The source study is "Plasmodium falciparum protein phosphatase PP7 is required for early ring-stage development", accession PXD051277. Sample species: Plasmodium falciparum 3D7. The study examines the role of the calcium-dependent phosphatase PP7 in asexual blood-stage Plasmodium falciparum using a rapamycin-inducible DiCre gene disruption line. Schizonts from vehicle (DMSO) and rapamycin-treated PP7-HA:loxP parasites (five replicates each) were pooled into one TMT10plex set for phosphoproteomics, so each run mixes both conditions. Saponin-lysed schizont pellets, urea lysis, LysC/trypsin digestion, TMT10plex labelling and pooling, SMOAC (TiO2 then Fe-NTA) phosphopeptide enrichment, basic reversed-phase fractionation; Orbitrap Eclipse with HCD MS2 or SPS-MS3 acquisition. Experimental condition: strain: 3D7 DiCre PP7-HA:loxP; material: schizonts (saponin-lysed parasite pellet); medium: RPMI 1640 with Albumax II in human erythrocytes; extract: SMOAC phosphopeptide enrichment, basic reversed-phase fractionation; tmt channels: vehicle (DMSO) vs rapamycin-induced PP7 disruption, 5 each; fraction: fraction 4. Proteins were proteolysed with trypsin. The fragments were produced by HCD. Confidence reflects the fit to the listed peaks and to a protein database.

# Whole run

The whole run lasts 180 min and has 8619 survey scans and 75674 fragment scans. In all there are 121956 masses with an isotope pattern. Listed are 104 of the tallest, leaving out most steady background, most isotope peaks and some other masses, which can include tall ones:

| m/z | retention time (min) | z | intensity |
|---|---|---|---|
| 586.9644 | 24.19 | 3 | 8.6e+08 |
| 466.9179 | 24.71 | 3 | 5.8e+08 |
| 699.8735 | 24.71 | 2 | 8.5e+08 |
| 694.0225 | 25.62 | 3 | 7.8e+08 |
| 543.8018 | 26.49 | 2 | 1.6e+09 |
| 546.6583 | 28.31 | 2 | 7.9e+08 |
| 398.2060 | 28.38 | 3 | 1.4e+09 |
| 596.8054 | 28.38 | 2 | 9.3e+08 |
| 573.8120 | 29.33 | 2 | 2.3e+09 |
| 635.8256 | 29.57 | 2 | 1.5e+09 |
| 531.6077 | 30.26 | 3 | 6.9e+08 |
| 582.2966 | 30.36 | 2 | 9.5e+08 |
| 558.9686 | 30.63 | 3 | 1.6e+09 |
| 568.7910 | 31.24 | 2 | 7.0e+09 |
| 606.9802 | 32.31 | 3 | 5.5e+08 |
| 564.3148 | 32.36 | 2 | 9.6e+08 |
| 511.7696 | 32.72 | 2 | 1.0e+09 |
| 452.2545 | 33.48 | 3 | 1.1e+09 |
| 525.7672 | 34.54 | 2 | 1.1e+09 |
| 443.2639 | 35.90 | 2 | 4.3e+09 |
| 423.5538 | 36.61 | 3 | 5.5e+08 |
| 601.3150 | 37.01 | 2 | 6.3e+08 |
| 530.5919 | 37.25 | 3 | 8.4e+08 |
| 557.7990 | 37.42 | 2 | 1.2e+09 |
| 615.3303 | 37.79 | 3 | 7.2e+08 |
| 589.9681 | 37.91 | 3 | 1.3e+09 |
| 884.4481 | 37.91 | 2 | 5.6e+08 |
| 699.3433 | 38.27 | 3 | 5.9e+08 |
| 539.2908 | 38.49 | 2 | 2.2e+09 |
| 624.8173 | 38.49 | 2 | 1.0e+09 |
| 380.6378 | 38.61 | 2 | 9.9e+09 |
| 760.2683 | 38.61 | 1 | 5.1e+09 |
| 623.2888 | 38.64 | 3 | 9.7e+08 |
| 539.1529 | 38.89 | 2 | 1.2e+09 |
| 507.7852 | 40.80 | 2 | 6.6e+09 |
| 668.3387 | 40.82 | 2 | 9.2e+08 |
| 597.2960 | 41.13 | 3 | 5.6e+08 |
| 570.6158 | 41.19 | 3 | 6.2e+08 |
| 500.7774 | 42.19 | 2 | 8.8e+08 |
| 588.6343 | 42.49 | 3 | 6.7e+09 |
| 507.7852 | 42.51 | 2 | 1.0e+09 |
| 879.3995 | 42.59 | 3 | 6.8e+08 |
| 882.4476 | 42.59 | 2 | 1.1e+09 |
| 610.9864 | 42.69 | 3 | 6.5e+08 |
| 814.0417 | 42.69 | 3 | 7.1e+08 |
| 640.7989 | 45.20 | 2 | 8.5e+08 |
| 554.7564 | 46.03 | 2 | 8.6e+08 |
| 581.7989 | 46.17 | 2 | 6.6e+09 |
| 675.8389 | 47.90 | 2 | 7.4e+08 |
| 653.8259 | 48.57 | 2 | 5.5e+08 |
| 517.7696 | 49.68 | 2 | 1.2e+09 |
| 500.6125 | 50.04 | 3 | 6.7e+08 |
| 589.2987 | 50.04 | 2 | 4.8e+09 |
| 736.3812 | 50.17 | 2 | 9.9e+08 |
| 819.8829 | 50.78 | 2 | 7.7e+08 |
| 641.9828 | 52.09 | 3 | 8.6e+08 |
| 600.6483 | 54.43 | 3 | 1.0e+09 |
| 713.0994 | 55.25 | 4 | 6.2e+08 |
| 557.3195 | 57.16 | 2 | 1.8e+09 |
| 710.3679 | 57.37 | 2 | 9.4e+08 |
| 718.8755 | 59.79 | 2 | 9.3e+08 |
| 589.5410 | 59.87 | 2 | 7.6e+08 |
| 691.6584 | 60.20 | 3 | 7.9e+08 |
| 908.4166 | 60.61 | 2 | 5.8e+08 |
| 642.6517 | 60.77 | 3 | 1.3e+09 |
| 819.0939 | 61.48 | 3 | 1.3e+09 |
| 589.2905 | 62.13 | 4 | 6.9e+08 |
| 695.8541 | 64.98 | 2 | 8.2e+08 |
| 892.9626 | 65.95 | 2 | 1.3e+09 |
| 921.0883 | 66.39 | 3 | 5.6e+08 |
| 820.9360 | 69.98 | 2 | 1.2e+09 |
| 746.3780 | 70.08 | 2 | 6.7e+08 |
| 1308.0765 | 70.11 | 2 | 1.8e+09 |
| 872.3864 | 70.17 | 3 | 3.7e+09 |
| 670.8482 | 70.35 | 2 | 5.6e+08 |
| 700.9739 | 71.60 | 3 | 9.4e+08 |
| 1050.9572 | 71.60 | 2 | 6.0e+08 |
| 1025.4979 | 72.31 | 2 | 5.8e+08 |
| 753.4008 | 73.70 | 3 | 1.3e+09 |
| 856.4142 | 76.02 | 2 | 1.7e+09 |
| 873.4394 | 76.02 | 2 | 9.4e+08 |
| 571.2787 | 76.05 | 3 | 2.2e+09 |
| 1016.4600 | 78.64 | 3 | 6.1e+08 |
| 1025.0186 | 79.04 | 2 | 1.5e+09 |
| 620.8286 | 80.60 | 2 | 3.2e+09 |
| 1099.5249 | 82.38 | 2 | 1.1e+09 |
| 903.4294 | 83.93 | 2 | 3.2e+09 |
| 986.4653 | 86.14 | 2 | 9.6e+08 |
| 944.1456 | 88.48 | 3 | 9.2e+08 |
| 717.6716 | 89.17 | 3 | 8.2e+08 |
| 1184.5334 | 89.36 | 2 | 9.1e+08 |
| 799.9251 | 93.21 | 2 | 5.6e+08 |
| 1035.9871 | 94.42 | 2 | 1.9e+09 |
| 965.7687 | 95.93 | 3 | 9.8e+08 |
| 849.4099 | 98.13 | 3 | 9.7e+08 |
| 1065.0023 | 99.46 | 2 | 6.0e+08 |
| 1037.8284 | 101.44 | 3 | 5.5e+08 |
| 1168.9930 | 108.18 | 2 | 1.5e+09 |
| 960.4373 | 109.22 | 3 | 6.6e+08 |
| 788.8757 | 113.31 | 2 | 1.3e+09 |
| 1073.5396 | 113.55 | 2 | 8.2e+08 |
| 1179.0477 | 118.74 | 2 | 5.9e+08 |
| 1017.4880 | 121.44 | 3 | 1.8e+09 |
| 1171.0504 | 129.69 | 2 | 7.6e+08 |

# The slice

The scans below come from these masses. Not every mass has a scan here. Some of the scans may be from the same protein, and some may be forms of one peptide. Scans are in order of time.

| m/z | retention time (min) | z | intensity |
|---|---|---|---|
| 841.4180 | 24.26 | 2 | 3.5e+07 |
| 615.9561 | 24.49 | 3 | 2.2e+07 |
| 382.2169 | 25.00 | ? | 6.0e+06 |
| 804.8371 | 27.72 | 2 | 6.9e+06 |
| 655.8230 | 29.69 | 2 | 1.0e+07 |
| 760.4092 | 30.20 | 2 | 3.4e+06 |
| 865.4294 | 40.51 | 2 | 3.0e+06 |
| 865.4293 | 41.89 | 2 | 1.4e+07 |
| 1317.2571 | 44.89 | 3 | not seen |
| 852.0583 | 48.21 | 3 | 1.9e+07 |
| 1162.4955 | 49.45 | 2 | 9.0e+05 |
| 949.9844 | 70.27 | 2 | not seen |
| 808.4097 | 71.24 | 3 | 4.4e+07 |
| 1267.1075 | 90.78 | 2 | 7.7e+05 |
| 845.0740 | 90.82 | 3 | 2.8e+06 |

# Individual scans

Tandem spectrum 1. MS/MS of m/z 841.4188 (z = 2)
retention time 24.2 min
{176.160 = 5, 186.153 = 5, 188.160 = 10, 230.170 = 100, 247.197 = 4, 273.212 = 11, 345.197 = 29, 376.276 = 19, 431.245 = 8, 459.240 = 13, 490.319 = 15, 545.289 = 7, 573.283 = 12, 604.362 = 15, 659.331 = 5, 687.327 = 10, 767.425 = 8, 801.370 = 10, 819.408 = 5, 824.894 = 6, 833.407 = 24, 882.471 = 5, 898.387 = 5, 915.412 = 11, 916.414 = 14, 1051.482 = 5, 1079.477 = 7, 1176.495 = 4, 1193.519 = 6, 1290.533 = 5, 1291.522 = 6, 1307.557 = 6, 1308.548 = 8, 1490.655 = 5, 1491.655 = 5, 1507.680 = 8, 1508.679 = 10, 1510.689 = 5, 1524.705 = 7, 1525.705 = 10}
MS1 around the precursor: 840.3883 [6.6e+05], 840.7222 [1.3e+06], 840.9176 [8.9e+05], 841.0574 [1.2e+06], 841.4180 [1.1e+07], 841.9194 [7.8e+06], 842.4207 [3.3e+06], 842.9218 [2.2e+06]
Best match: [TMT6plex]-DNNNNNYNNK[TMT6plex], very strong, 99%
From: FHA domain protein, putative (PF3D7_0909700, Q8I355)
Assignments:
m/z 376.276: y1
m/z 490.319: y2
m/z 604.362: y3
m/z 767.425: y4
m/z 345.197: b1
m/z 459.240: b2
m/z 573.283: b3
m/z 687.327: b4
m/z 801.370: b5
m/z 915.412: b6
m/z 898.387: b6-NH3
m/z 431.245: a2
m/z 545.289: a3
m/z 659.331: a4
m/z 230.170: tag ion

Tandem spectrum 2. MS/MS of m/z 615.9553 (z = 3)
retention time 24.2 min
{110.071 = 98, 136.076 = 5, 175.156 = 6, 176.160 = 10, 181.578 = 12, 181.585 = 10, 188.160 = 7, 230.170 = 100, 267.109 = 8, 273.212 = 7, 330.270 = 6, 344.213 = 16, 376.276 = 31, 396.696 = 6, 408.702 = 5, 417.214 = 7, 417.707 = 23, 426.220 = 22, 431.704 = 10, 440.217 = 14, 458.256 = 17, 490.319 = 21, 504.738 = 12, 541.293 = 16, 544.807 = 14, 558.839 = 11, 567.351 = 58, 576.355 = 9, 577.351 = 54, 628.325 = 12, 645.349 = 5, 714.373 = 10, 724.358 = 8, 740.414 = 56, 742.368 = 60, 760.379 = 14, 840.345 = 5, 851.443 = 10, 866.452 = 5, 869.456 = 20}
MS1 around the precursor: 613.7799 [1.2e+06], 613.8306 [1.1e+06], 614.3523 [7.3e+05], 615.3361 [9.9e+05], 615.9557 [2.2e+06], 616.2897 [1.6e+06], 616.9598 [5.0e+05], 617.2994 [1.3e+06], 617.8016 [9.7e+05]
Best match: [TMT6plex]-NNT[Phospho]SNHEYSNK[TMT6plex], moderate, 75%; alternatively [TMT6plex]-NNTS[Phospho]NHEYSNK[TMT6plex], very weak, 20%
The peaks do not settle the modification site.
From: FHA domain protein, putative (PF3D7_0909700, Q8I355)
Assignments, taking the likeliest candidate:
m/z 376.276: y1
m/z 490.319: y2
m/z 577.351: y3
m/z 740.414: y4
m/z 869.456: y5
m/z 344.213: b1
m/z 458.256: b2
m/z 840.345: b5
m/z 851.443: y5-H2O
m/z 541.293: b3-H3PO4
m/z 628.325: b4-H3PO4
m/z 742.368: b5-H3PO4
m/z 440.217: b6-H3PO4(2+)
m/z 504.738: b7-H3PO4(2+)
m/z 267.109: int. HE
m/z 110.071: Imm-H
m/z 136.076: Imm-Y
m/z 230.170: tag ion

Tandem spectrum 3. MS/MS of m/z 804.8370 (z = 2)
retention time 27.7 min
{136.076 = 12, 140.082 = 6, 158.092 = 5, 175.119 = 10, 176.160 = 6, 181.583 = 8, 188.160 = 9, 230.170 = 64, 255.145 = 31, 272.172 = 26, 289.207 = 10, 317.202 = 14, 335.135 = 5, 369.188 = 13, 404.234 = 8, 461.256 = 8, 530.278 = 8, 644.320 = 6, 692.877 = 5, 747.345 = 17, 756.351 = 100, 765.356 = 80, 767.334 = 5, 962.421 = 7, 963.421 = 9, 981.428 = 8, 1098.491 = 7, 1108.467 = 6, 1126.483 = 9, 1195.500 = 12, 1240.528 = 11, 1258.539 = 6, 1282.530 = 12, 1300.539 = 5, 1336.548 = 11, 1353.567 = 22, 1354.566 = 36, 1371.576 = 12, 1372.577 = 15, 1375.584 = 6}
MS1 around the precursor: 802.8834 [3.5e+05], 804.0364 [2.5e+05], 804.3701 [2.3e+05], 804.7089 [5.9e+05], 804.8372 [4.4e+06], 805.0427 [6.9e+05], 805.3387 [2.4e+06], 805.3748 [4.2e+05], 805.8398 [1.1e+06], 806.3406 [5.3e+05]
Best match: [TMT6plex]-SSGS[Phospho]NTC[Carbamidomethyl]GYNPR, strong, 95%; alternatively [TMT6plex]-SSGSNT[Phospho]C[Carbamidomethyl]GYNPR, very weak, 5%
The peaks do not settle the modification site.
From: Uncharacterized protein (PF3D7_0711100, Q8IBX9)
Assignments, taking the likeliest candidate:
m/z 175.119: y1
m/z 272.172: y2
m/z 981.428: y8
m/z 317.202: b1
m/z 404.234: b2
m/z 461.256: b3
m/z 158.092: y1-NH3
m/z 255.145: y2-NH3
m/z 369.188: y3-NH3
m/z 530.278: b4-H3PO4
m/z 644.320: b5-H3PO4
m/z 962.421: b8-H3PO4
m/z 289.207: a1
m/z 335.135: int. GYN
m/z 136.076: Imm-Y
m/z 230.170: tag ion

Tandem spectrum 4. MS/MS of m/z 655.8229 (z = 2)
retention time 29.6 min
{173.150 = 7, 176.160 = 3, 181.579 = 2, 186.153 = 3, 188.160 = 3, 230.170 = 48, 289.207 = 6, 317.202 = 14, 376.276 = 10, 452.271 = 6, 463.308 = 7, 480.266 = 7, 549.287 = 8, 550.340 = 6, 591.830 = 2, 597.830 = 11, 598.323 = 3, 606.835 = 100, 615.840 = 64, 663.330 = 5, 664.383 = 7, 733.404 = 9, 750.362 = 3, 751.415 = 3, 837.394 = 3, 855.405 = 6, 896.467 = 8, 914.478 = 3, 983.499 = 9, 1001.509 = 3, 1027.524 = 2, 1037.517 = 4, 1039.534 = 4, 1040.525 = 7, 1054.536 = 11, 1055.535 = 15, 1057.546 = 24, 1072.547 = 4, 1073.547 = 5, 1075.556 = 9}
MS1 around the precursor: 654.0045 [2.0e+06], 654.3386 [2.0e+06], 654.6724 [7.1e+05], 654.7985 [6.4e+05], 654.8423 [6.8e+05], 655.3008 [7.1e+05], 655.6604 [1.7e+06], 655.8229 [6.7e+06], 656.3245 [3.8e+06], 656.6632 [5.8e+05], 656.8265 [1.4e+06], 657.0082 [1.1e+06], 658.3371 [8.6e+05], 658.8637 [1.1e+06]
Best match: [TMT6plex]-SYS[Phospho]NSSK[TMT6plex], very strong, 99%
From: Uncharacterized protein (PF3D7_1241500, Q8I514)
Assignments:
m/z 376.276: y1
m/z 463.308: y2
m/z 550.340: y3
m/z 664.383: y4
m/z 317.202: b1
m/z 480.266: b2
m/z 733.404: y5-H3PO4
m/z 896.467: y6-H3PO4
m/z 549.287: b3-H3PO4
m/z 663.330: b4-H3PO4
m/z 750.362: b5-H3PO4
m/z 837.394: b6-H3PO4
m/z 289.207: a1
m/z 452.271: a2
m/z 606.835: prec-H3PO4(2+)
m/z 230.170: tag ion

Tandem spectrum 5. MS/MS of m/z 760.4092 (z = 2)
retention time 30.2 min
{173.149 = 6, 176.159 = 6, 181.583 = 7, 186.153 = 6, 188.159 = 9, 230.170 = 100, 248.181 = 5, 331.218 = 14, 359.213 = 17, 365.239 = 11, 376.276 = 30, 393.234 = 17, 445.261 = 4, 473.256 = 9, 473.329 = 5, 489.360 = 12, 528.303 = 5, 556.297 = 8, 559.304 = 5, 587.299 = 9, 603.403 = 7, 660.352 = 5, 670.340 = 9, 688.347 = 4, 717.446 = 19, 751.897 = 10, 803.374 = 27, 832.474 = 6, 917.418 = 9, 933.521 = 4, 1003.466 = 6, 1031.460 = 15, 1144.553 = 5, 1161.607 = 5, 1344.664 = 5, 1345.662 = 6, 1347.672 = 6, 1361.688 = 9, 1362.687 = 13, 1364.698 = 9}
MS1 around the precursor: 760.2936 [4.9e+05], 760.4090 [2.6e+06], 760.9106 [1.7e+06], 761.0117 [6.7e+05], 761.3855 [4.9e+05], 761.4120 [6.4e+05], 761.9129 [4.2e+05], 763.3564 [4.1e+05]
Best match: [TMT6plex]-ENNTDNNLK[TMT6plex], very strong, 99%
From: Structural maintenance of chromosomes protein 6, putative (PF3D7_0525200, Q8I3L3)
Assignments:
m/z 376.276: y1
m/z 489.360: y2
m/z 603.403: y3
m/z 717.446: y4
m/z 832.474: y5
m/z 933.521: y6
m/z 1161.607: y8
m/z 359.213: b1
m/z 473.256: b2
m/z 587.299: b3
m/z 688.347: b4
m/z 803.374: b5
m/z 917.418: b6
m/z 1031.460: b7
m/z 1144.553: b8
m/z 670.340: b4-H2O
m/z 331.218: a1
m/z 445.261: a2
m/z 559.304: a3
m/z 660.352: a4
m/z 1003.466: a7
m/z 751.897: prec-NH3(2+)
m/z 230.170: tag ion

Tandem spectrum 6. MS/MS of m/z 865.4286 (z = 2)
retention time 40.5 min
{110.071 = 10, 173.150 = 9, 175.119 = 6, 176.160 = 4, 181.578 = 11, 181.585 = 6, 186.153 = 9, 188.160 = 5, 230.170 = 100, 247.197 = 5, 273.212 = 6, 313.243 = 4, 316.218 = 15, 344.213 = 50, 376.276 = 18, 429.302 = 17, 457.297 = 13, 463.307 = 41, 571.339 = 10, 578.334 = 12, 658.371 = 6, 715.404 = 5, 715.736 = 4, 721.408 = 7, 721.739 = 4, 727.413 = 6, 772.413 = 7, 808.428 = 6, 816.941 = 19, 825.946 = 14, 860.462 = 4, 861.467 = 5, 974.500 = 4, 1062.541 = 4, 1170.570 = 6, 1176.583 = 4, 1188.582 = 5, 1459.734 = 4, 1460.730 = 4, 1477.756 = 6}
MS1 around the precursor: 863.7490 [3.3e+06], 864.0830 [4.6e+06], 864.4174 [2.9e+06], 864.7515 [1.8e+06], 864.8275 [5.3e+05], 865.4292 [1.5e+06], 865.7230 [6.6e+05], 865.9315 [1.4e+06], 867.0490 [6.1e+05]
Best match: [TMT6plex]-NINSNS[Phospho]NVDSK[TMT6plex], very strong, 99%
From: Uncharacterized protein (PF3D7_1241500, Q8I514)
Assignments:
m/z 376.276: y1
m/z 463.307: y2
m/z 578.334: y3
m/z 344.213: b1
m/z 457.297: b2
m/z 571.339: b3
m/z 658.371: b4
m/z 772.413: b5
m/z 860.462: y6-H3PO4
m/z 316.218: a1
m/z 429.302: a2
m/z 230.170: tag ion

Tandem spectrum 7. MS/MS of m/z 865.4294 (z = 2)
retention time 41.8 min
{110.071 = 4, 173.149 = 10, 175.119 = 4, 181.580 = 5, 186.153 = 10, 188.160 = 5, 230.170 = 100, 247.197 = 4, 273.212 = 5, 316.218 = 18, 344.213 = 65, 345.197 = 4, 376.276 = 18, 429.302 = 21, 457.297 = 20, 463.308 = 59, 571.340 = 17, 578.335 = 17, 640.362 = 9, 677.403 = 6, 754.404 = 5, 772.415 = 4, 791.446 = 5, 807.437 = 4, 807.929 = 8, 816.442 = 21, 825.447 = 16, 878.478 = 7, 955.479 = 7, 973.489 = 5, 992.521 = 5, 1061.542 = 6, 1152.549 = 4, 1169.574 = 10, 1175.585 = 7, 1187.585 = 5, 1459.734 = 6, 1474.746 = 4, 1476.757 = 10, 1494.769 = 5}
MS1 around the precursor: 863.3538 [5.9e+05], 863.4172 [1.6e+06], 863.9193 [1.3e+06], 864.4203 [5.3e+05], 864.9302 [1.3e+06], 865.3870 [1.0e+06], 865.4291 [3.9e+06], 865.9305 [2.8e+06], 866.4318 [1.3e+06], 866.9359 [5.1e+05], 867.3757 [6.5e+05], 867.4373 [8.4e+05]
Same precursor as scan 6. A modification may sit on another residue here, which would move the fragments between the two sites. Recurring here: that scan's b1, b2, b3, y1, y2 and y3.
Best match: [TMT6plex]-NINS[Phospho]NSNVDSK[TMT6plex], strong, 95%
From: Uncharacterized protein (PF3D7_1241500, Q8I514)
Assignments:
m/z 376.276: y1
m/z 463.308: y2
m/z 578.335: y3
m/z 677.403: y4
m/z 791.446: y5
m/z 878.478: y6
m/z 992.521: y7
m/z 344.213: b1
m/z 457.297: b2
m/z 571.340: b3
m/z 1061.542: y8-H3PO4
m/z 1175.585: y9-H3PO4
m/z 640.362: b4-H3PO4
m/z 754.404: b5-H3PO4
m/z 955.479: b7-H3PO4
m/z 1169.574: b9-H3PO4
m/z 316.218: a1
m/z 429.302: a2
m/z 816.442: prec-H3PO4(2+)
m/z 230.170: tag ion

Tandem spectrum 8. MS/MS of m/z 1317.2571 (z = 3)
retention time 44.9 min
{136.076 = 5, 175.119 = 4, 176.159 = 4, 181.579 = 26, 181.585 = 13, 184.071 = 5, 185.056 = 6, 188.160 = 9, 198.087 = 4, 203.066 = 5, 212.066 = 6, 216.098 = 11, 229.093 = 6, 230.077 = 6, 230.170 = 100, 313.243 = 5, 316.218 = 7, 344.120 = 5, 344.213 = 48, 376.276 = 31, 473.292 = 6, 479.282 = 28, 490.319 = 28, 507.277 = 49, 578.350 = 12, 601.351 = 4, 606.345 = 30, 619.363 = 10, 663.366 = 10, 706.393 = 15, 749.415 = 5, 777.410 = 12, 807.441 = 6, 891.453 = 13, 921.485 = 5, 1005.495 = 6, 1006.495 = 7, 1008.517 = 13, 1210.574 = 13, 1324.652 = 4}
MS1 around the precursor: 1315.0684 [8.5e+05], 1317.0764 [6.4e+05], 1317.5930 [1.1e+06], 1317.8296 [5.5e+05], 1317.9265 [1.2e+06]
Best match: [TMT6plex]-NYVGNNNTTDTNTSDNNTNDNNISDSNTSENK[TMT6plex], strong, 90%
From: Uncharacterized protein (PF3D7_0711100, Q8IBX9)
Assignments:
m/z 376.276: y1
m/z 490.319: y2
m/z 619.363: y3
m/z 706.393: y4
m/z 807.441: y5
m/z 921.485: y6
m/z 1008.517: y7
m/z 1210.574: y9
m/z 344.213: b1
m/z 507.277: b2
m/z 606.345: b3
m/z 663.366: b4
m/z 777.410: b5
m/z 891.453: b6
m/z 1005.495: b7
m/z 473.292: y2-NH3
m/z 601.351: y3-H2O
m/z 316.218: a1
m/z 479.282: a2
m/z 578.350: a3
m/z 749.415: a5
m/z 185.056: int. SD-H2O
m/z 198.087: int. NT-H2O
m/z 203.066: int. SD
m/z 216.098: int. NT
m/z 229.093: int. NN
m/z 230.077: int. DN
m/z 344.120: int. DNN
m/z 136.076: Imm-Y
m/z 230.170: tag ion
m/z 1006.495: b7 iso1

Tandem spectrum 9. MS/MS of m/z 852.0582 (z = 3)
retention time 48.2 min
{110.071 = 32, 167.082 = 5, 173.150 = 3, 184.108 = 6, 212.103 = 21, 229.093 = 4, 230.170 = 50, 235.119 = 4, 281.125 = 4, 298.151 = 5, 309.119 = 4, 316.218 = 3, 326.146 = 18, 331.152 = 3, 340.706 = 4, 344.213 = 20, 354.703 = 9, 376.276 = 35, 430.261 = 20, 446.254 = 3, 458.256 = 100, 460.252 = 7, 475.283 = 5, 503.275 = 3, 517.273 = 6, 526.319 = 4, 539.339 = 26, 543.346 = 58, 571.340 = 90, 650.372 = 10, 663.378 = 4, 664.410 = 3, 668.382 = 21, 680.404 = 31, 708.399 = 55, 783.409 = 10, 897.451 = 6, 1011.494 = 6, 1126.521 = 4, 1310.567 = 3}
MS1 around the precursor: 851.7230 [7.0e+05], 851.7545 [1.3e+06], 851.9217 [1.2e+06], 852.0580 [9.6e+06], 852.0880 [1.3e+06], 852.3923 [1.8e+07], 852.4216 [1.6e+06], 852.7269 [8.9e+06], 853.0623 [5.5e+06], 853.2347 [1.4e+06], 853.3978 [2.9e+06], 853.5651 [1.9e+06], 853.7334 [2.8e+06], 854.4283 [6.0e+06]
Best match: [TMT6plex]-NNIHPNNIS[Phospho]DDNNDEYK[TMT6plex], very strong, 99%
From: Structural maintenance of chromosomes protein 6, putative (PF3D7_0525200, Q8I3L3)
Assignments:
m/z 376.276: y1
m/z 539.339: y2
m/z 668.382: y3
m/z 783.409: y4
m/z 897.451: y5
m/z 1011.494: y6
m/z 1126.521: y7
m/z 344.213: b1
m/z 458.256: b2
m/z 571.340: b3
m/z 708.399: b4
m/z 354.703: b4(2+)
m/z 460.252: b6(2+)
m/z 517.273: b7(2+)
m/z 650.372: y3-H2O
m/z 1310.567: y9-H3PO4
m/z 316.218: a1
m/z 430.261: a2
m/z 543.346: a3
m/z 680.404: a4
m/z 184.108: int. PN-CO
m/z 212.103: int. PN
m/z 229.093: int. NN
m/z 235.119: int. HP
m/z 326.146: int. PNN
m/z 110.071: Imm-H
m/z 230.170: tag ion

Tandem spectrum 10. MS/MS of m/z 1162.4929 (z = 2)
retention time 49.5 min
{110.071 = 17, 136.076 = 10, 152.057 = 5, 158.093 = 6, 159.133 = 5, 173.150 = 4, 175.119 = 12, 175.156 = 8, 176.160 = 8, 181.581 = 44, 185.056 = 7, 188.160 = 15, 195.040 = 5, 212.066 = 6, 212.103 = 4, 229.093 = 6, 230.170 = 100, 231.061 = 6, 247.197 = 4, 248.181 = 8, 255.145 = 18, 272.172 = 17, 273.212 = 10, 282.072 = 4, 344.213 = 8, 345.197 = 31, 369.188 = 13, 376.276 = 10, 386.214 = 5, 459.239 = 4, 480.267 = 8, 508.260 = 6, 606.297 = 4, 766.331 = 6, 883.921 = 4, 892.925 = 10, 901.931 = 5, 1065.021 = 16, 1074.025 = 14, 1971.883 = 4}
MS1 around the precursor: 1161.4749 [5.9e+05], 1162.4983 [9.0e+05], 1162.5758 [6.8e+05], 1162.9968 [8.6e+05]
Best match: [TMT6plex]-DYK[TMT6plex]S[Phospho]SGS[Phospho]NTC[Carbamidomethyl]GYNPR, very weak, 25%; alternatively [TMT6plex]-DYK[TMT6plex]S[Phospho]S[Phospho]GSNTC[Carbamidomethyl]GYNPR, very weak, 20%; alternatively [TMT6plex]-DYK[TMT6plex]SS[Phospho]GS[Phospho]NTC[Carbamidomethyl]GYNPR, very weak, 15%; alternatively [TMT6plex]-DYK[TMT6plex]S[Phospho]SGSNT[Phospho]C[Carbamidomethyl]GYNPR, very weak, 15%
The peaks do not settle the modification site.
From: Uncharacterized protein (PF3D7_0711100, Q8IBX9), if the peptide is right
Assignments, taking the likeliest candidate:
m/z 175.119: y1
m/z 272.172: y2
m/z 386.214: y3
m/z 606.297: y5
m/z 766.331: y6
m/z 345.197: b1
m/z 508.260: b2
m/z 158.093: y1-NH3
m/z 255.145: y2-NH3
m/z 369.188: y3-NH3
m/z 480.267: a2
m/z 136.076: Imm-Y
m/z 230.170: tag ion

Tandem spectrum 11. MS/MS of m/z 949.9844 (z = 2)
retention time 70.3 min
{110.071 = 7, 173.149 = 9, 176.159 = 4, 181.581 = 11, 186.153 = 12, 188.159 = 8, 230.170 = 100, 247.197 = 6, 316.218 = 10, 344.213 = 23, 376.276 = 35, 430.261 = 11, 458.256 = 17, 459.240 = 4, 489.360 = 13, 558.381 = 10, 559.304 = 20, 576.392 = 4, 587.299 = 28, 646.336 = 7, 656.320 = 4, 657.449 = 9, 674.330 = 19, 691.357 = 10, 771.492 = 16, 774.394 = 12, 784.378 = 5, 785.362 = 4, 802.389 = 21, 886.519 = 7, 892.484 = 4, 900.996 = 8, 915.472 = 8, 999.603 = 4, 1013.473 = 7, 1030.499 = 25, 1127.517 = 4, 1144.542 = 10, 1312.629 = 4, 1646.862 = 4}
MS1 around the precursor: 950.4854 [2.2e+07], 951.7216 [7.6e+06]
Best match: [TMT6plex]-NNESQLDNVS[Phospho]IK[TMT6plex], very strong, 99%
From: Uncharacterized protein (PF3D7_1241500, Q8I514)
Assignments:
m/z 376.276: y1
m/z 489.360: y2
m/z 344.213: b1
m/z 458.256: b2
m/z 587.299: b3
m/z 674.330: b4
m/z 802.389: b5
m/z 915.472: b6
m/z 1030.499: b7
m/z 1144.542: b8
m/z 558.381: y3-H3PO4
m/z 657.449: y4-H3PO4
m/z 771.492: y5-H3PO4
m/z 886.519: y6-H3PO4
m/z 999.603: y7-H3PO4
m/z 656.320: b4-H2O
m/z 784.378: b5-H2O
m/z 785.362: b5-NH3
m/z 1013.473: b7-NH3
m/z 1127.517: b8-NH3
m/z 1312.629: b10-H3PO4
m/z 316.218: a1
m/z 430.261: a2
m/z 559.304: a3
m/z 646.336: a4
m/z 774.394: a5
m/z 900.996: prec-H3PO4(2+)
m/z 230.170: tag ion

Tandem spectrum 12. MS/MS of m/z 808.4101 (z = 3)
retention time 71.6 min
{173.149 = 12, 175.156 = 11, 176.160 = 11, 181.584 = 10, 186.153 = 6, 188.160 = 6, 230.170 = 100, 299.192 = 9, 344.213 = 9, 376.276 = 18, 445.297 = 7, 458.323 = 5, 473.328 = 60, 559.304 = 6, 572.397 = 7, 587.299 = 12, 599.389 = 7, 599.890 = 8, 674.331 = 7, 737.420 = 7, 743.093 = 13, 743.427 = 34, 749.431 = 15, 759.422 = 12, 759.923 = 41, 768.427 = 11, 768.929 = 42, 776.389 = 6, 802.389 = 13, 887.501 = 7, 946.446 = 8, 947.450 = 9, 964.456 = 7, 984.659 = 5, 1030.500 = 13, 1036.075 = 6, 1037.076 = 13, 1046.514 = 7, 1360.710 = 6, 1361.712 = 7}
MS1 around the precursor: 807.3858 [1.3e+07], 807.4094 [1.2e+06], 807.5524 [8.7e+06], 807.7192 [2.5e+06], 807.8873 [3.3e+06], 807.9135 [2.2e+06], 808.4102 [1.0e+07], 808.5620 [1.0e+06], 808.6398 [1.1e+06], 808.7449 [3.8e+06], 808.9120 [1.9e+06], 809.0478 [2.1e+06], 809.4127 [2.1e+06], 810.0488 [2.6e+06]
Against scan 11, the neutral mass is about 524.25 Da heavier. The peaks in common include that scan's b1, b3, b4, b5, b7 and y1.
Best match: [TMT6plex]-NNESQLDNVS[Phospho]IK[TMT6plex]S[Phospho]K[TMT6plex], very strong, 99%
From: Uncharacterized protein (PF3D7_1241500, Q8I514)
Assignments:
m/z 376.276: y1
m/z 344.213: b1
m/z 587.299: b3
m/z 674.331: b4
m/z 802.389: b5
m/z 1030.500: b7
m/z 445.297: y2-H3PO4
m/z 458.323: y4-H3PO4(2+)
m/z 559.304: a3
m/z 230.170: tag ion

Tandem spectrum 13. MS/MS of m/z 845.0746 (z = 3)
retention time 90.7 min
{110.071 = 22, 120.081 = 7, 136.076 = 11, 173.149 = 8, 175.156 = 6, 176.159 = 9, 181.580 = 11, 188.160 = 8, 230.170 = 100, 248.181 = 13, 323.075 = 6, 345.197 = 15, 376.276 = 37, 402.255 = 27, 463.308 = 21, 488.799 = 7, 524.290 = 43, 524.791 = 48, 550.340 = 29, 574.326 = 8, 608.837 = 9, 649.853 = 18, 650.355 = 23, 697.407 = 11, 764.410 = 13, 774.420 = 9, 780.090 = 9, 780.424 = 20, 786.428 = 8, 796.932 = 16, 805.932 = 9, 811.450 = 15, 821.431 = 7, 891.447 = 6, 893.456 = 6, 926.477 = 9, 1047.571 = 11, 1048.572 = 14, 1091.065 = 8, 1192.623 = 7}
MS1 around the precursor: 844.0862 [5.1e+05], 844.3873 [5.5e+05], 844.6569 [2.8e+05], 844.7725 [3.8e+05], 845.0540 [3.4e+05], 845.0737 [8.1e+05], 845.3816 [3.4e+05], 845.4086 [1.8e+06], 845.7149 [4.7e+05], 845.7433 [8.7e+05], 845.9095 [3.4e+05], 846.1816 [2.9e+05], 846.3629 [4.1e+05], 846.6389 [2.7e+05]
Best match: [TMT6plex]-TK[TMT6plex]DEDVS[Phospho]T[Phospho]LDNFSSK[TMT6plex], very strong, 99%
From: FHA domain protein, putative (PF3D7_0909700, Q8I355)
Assignments:
m/z 376.276: y1
m/z 463.308: y2
m/z 550.340: y3
m/z 697.407: y4
m/z 811.450: y5
m/z 926.477: y6
m/z 402.255: b3(2+)
m/z 1047.571: b5
m/z 524.290: b5(2+)
m/z 120.081: Imm-F
m/z 230.170: tag ion
m/z 524.791: b5(2+) iso1
m/z 1048.572: b5 iso1

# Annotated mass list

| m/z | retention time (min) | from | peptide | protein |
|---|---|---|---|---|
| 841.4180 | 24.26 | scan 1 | [TMT6plex]-DNNNNNYNNK[TMT6plex] | FHA domain protein, putative (Q8I355) |
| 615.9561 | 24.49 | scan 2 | [TMT6plex]-NNT[Phospho]SNHEYSNK[TMT6plex] (site uncertain) | FHA domain protein, putative (Q8I355) |
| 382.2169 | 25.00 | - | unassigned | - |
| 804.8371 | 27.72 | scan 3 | [TMT6plex]-SSGS[Phospho]NTC[Carbamidomethyl]GYNPR (site uncertain) | Uncharacterized protein (Q8IBX9) |
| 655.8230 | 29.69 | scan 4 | [TMT6plex]-SYS[Phospho]NSSK[TMT6plex] | Uncharacterized protein (Q8I514) |
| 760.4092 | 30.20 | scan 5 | [TMT6plex]-ENNTDNNLK[TMT6plex] | Structural maintenance of chromosomes protein 6, putative (Q8I3L3) |
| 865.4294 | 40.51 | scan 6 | [TMT6plex]-NINSNS[Phospho]NVDSK[TMT6plex] | Uncharacterized protein (Q8I514) |
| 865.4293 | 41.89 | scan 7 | [TMT6plex]-NINS[Phospho]NSNVDSK[TMT6plex] | Uncharacterized protein (Q8I514) |
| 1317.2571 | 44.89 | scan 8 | [TMT6plex]-NYVGNNNTTDTNTSDNNTNDNNISDSNTSENK[TMT6plex] | Uncharacterized protein (Q8IBX9) |
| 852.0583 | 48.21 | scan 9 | [TMT6plex]-NNIHPNNIS[Phospho]DDNNDEYK[TMT6plex] | Structural maintenance of chromosomes protein 6, putative (Q8I3L3) |
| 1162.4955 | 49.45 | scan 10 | [TMT6plex]-DYK[TMT6plex]S[Phospho]SGS[Phospho]NTC[Carbamidomethyl]GYNPR (only a guess) | Uncharacterized protein (Q8IBX9), if the peptide is right |
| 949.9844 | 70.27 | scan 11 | [TMT6plex]-NNESQLDNVS[Phospho]IK[TMT6plex] | Uncharacterized protein (Q8I514) |
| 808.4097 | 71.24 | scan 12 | [TMT6plex]-NNESQLDNVS[Phospho]IK[TMT6plex]S[Phospho]K[TMT6plex] | Uncharacterized protein (Q8I514) |
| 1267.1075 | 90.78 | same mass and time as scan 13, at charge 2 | [TMT6plex]-TK[TMT6plex]DEDVS[Phospho]T[Phospho]LDNFSSK[TMT6plex] | FHA domain protein, putative (Q8I355) |
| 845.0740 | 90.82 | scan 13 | [TMT6plex]-TK[TMT6plex]DEDVS[Phospho]T[Phospho]LDNFSSK[TMT6plex] | FHA domain protein, putative (Q8I355) |

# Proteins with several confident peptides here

- Scans 1, 2 and 13: 3 peptides of FHA domain protein, putative (PF3D7_0909700, Q8I355). These scans cover residues 350-360, 456-465 and 807-821 of its 1036 residues.
- Scans 3 and 8: 2 peptides of Uncharacterized protein (PF3D7_0711100, Q8IBX9). These scans cover residues 6-17 and 25-56 of its 237 residues. Scan 10 may belong here too.
- Scans 4, 6, 7, 11 and 12: 4 peptides of Uncharacterized protein (PF3D7_1241500, Q8I514). These scans cover residues 209-222 and 236-253 of its 420 residues.
- Scans 5 and 9: 2 peptides of Structural maintenance of chromosomes protein 6, putative (PF3D7_0525200, Q8I3L3). These scans cover residues 1574-1590 and 1651-1659 of its 1849 residues.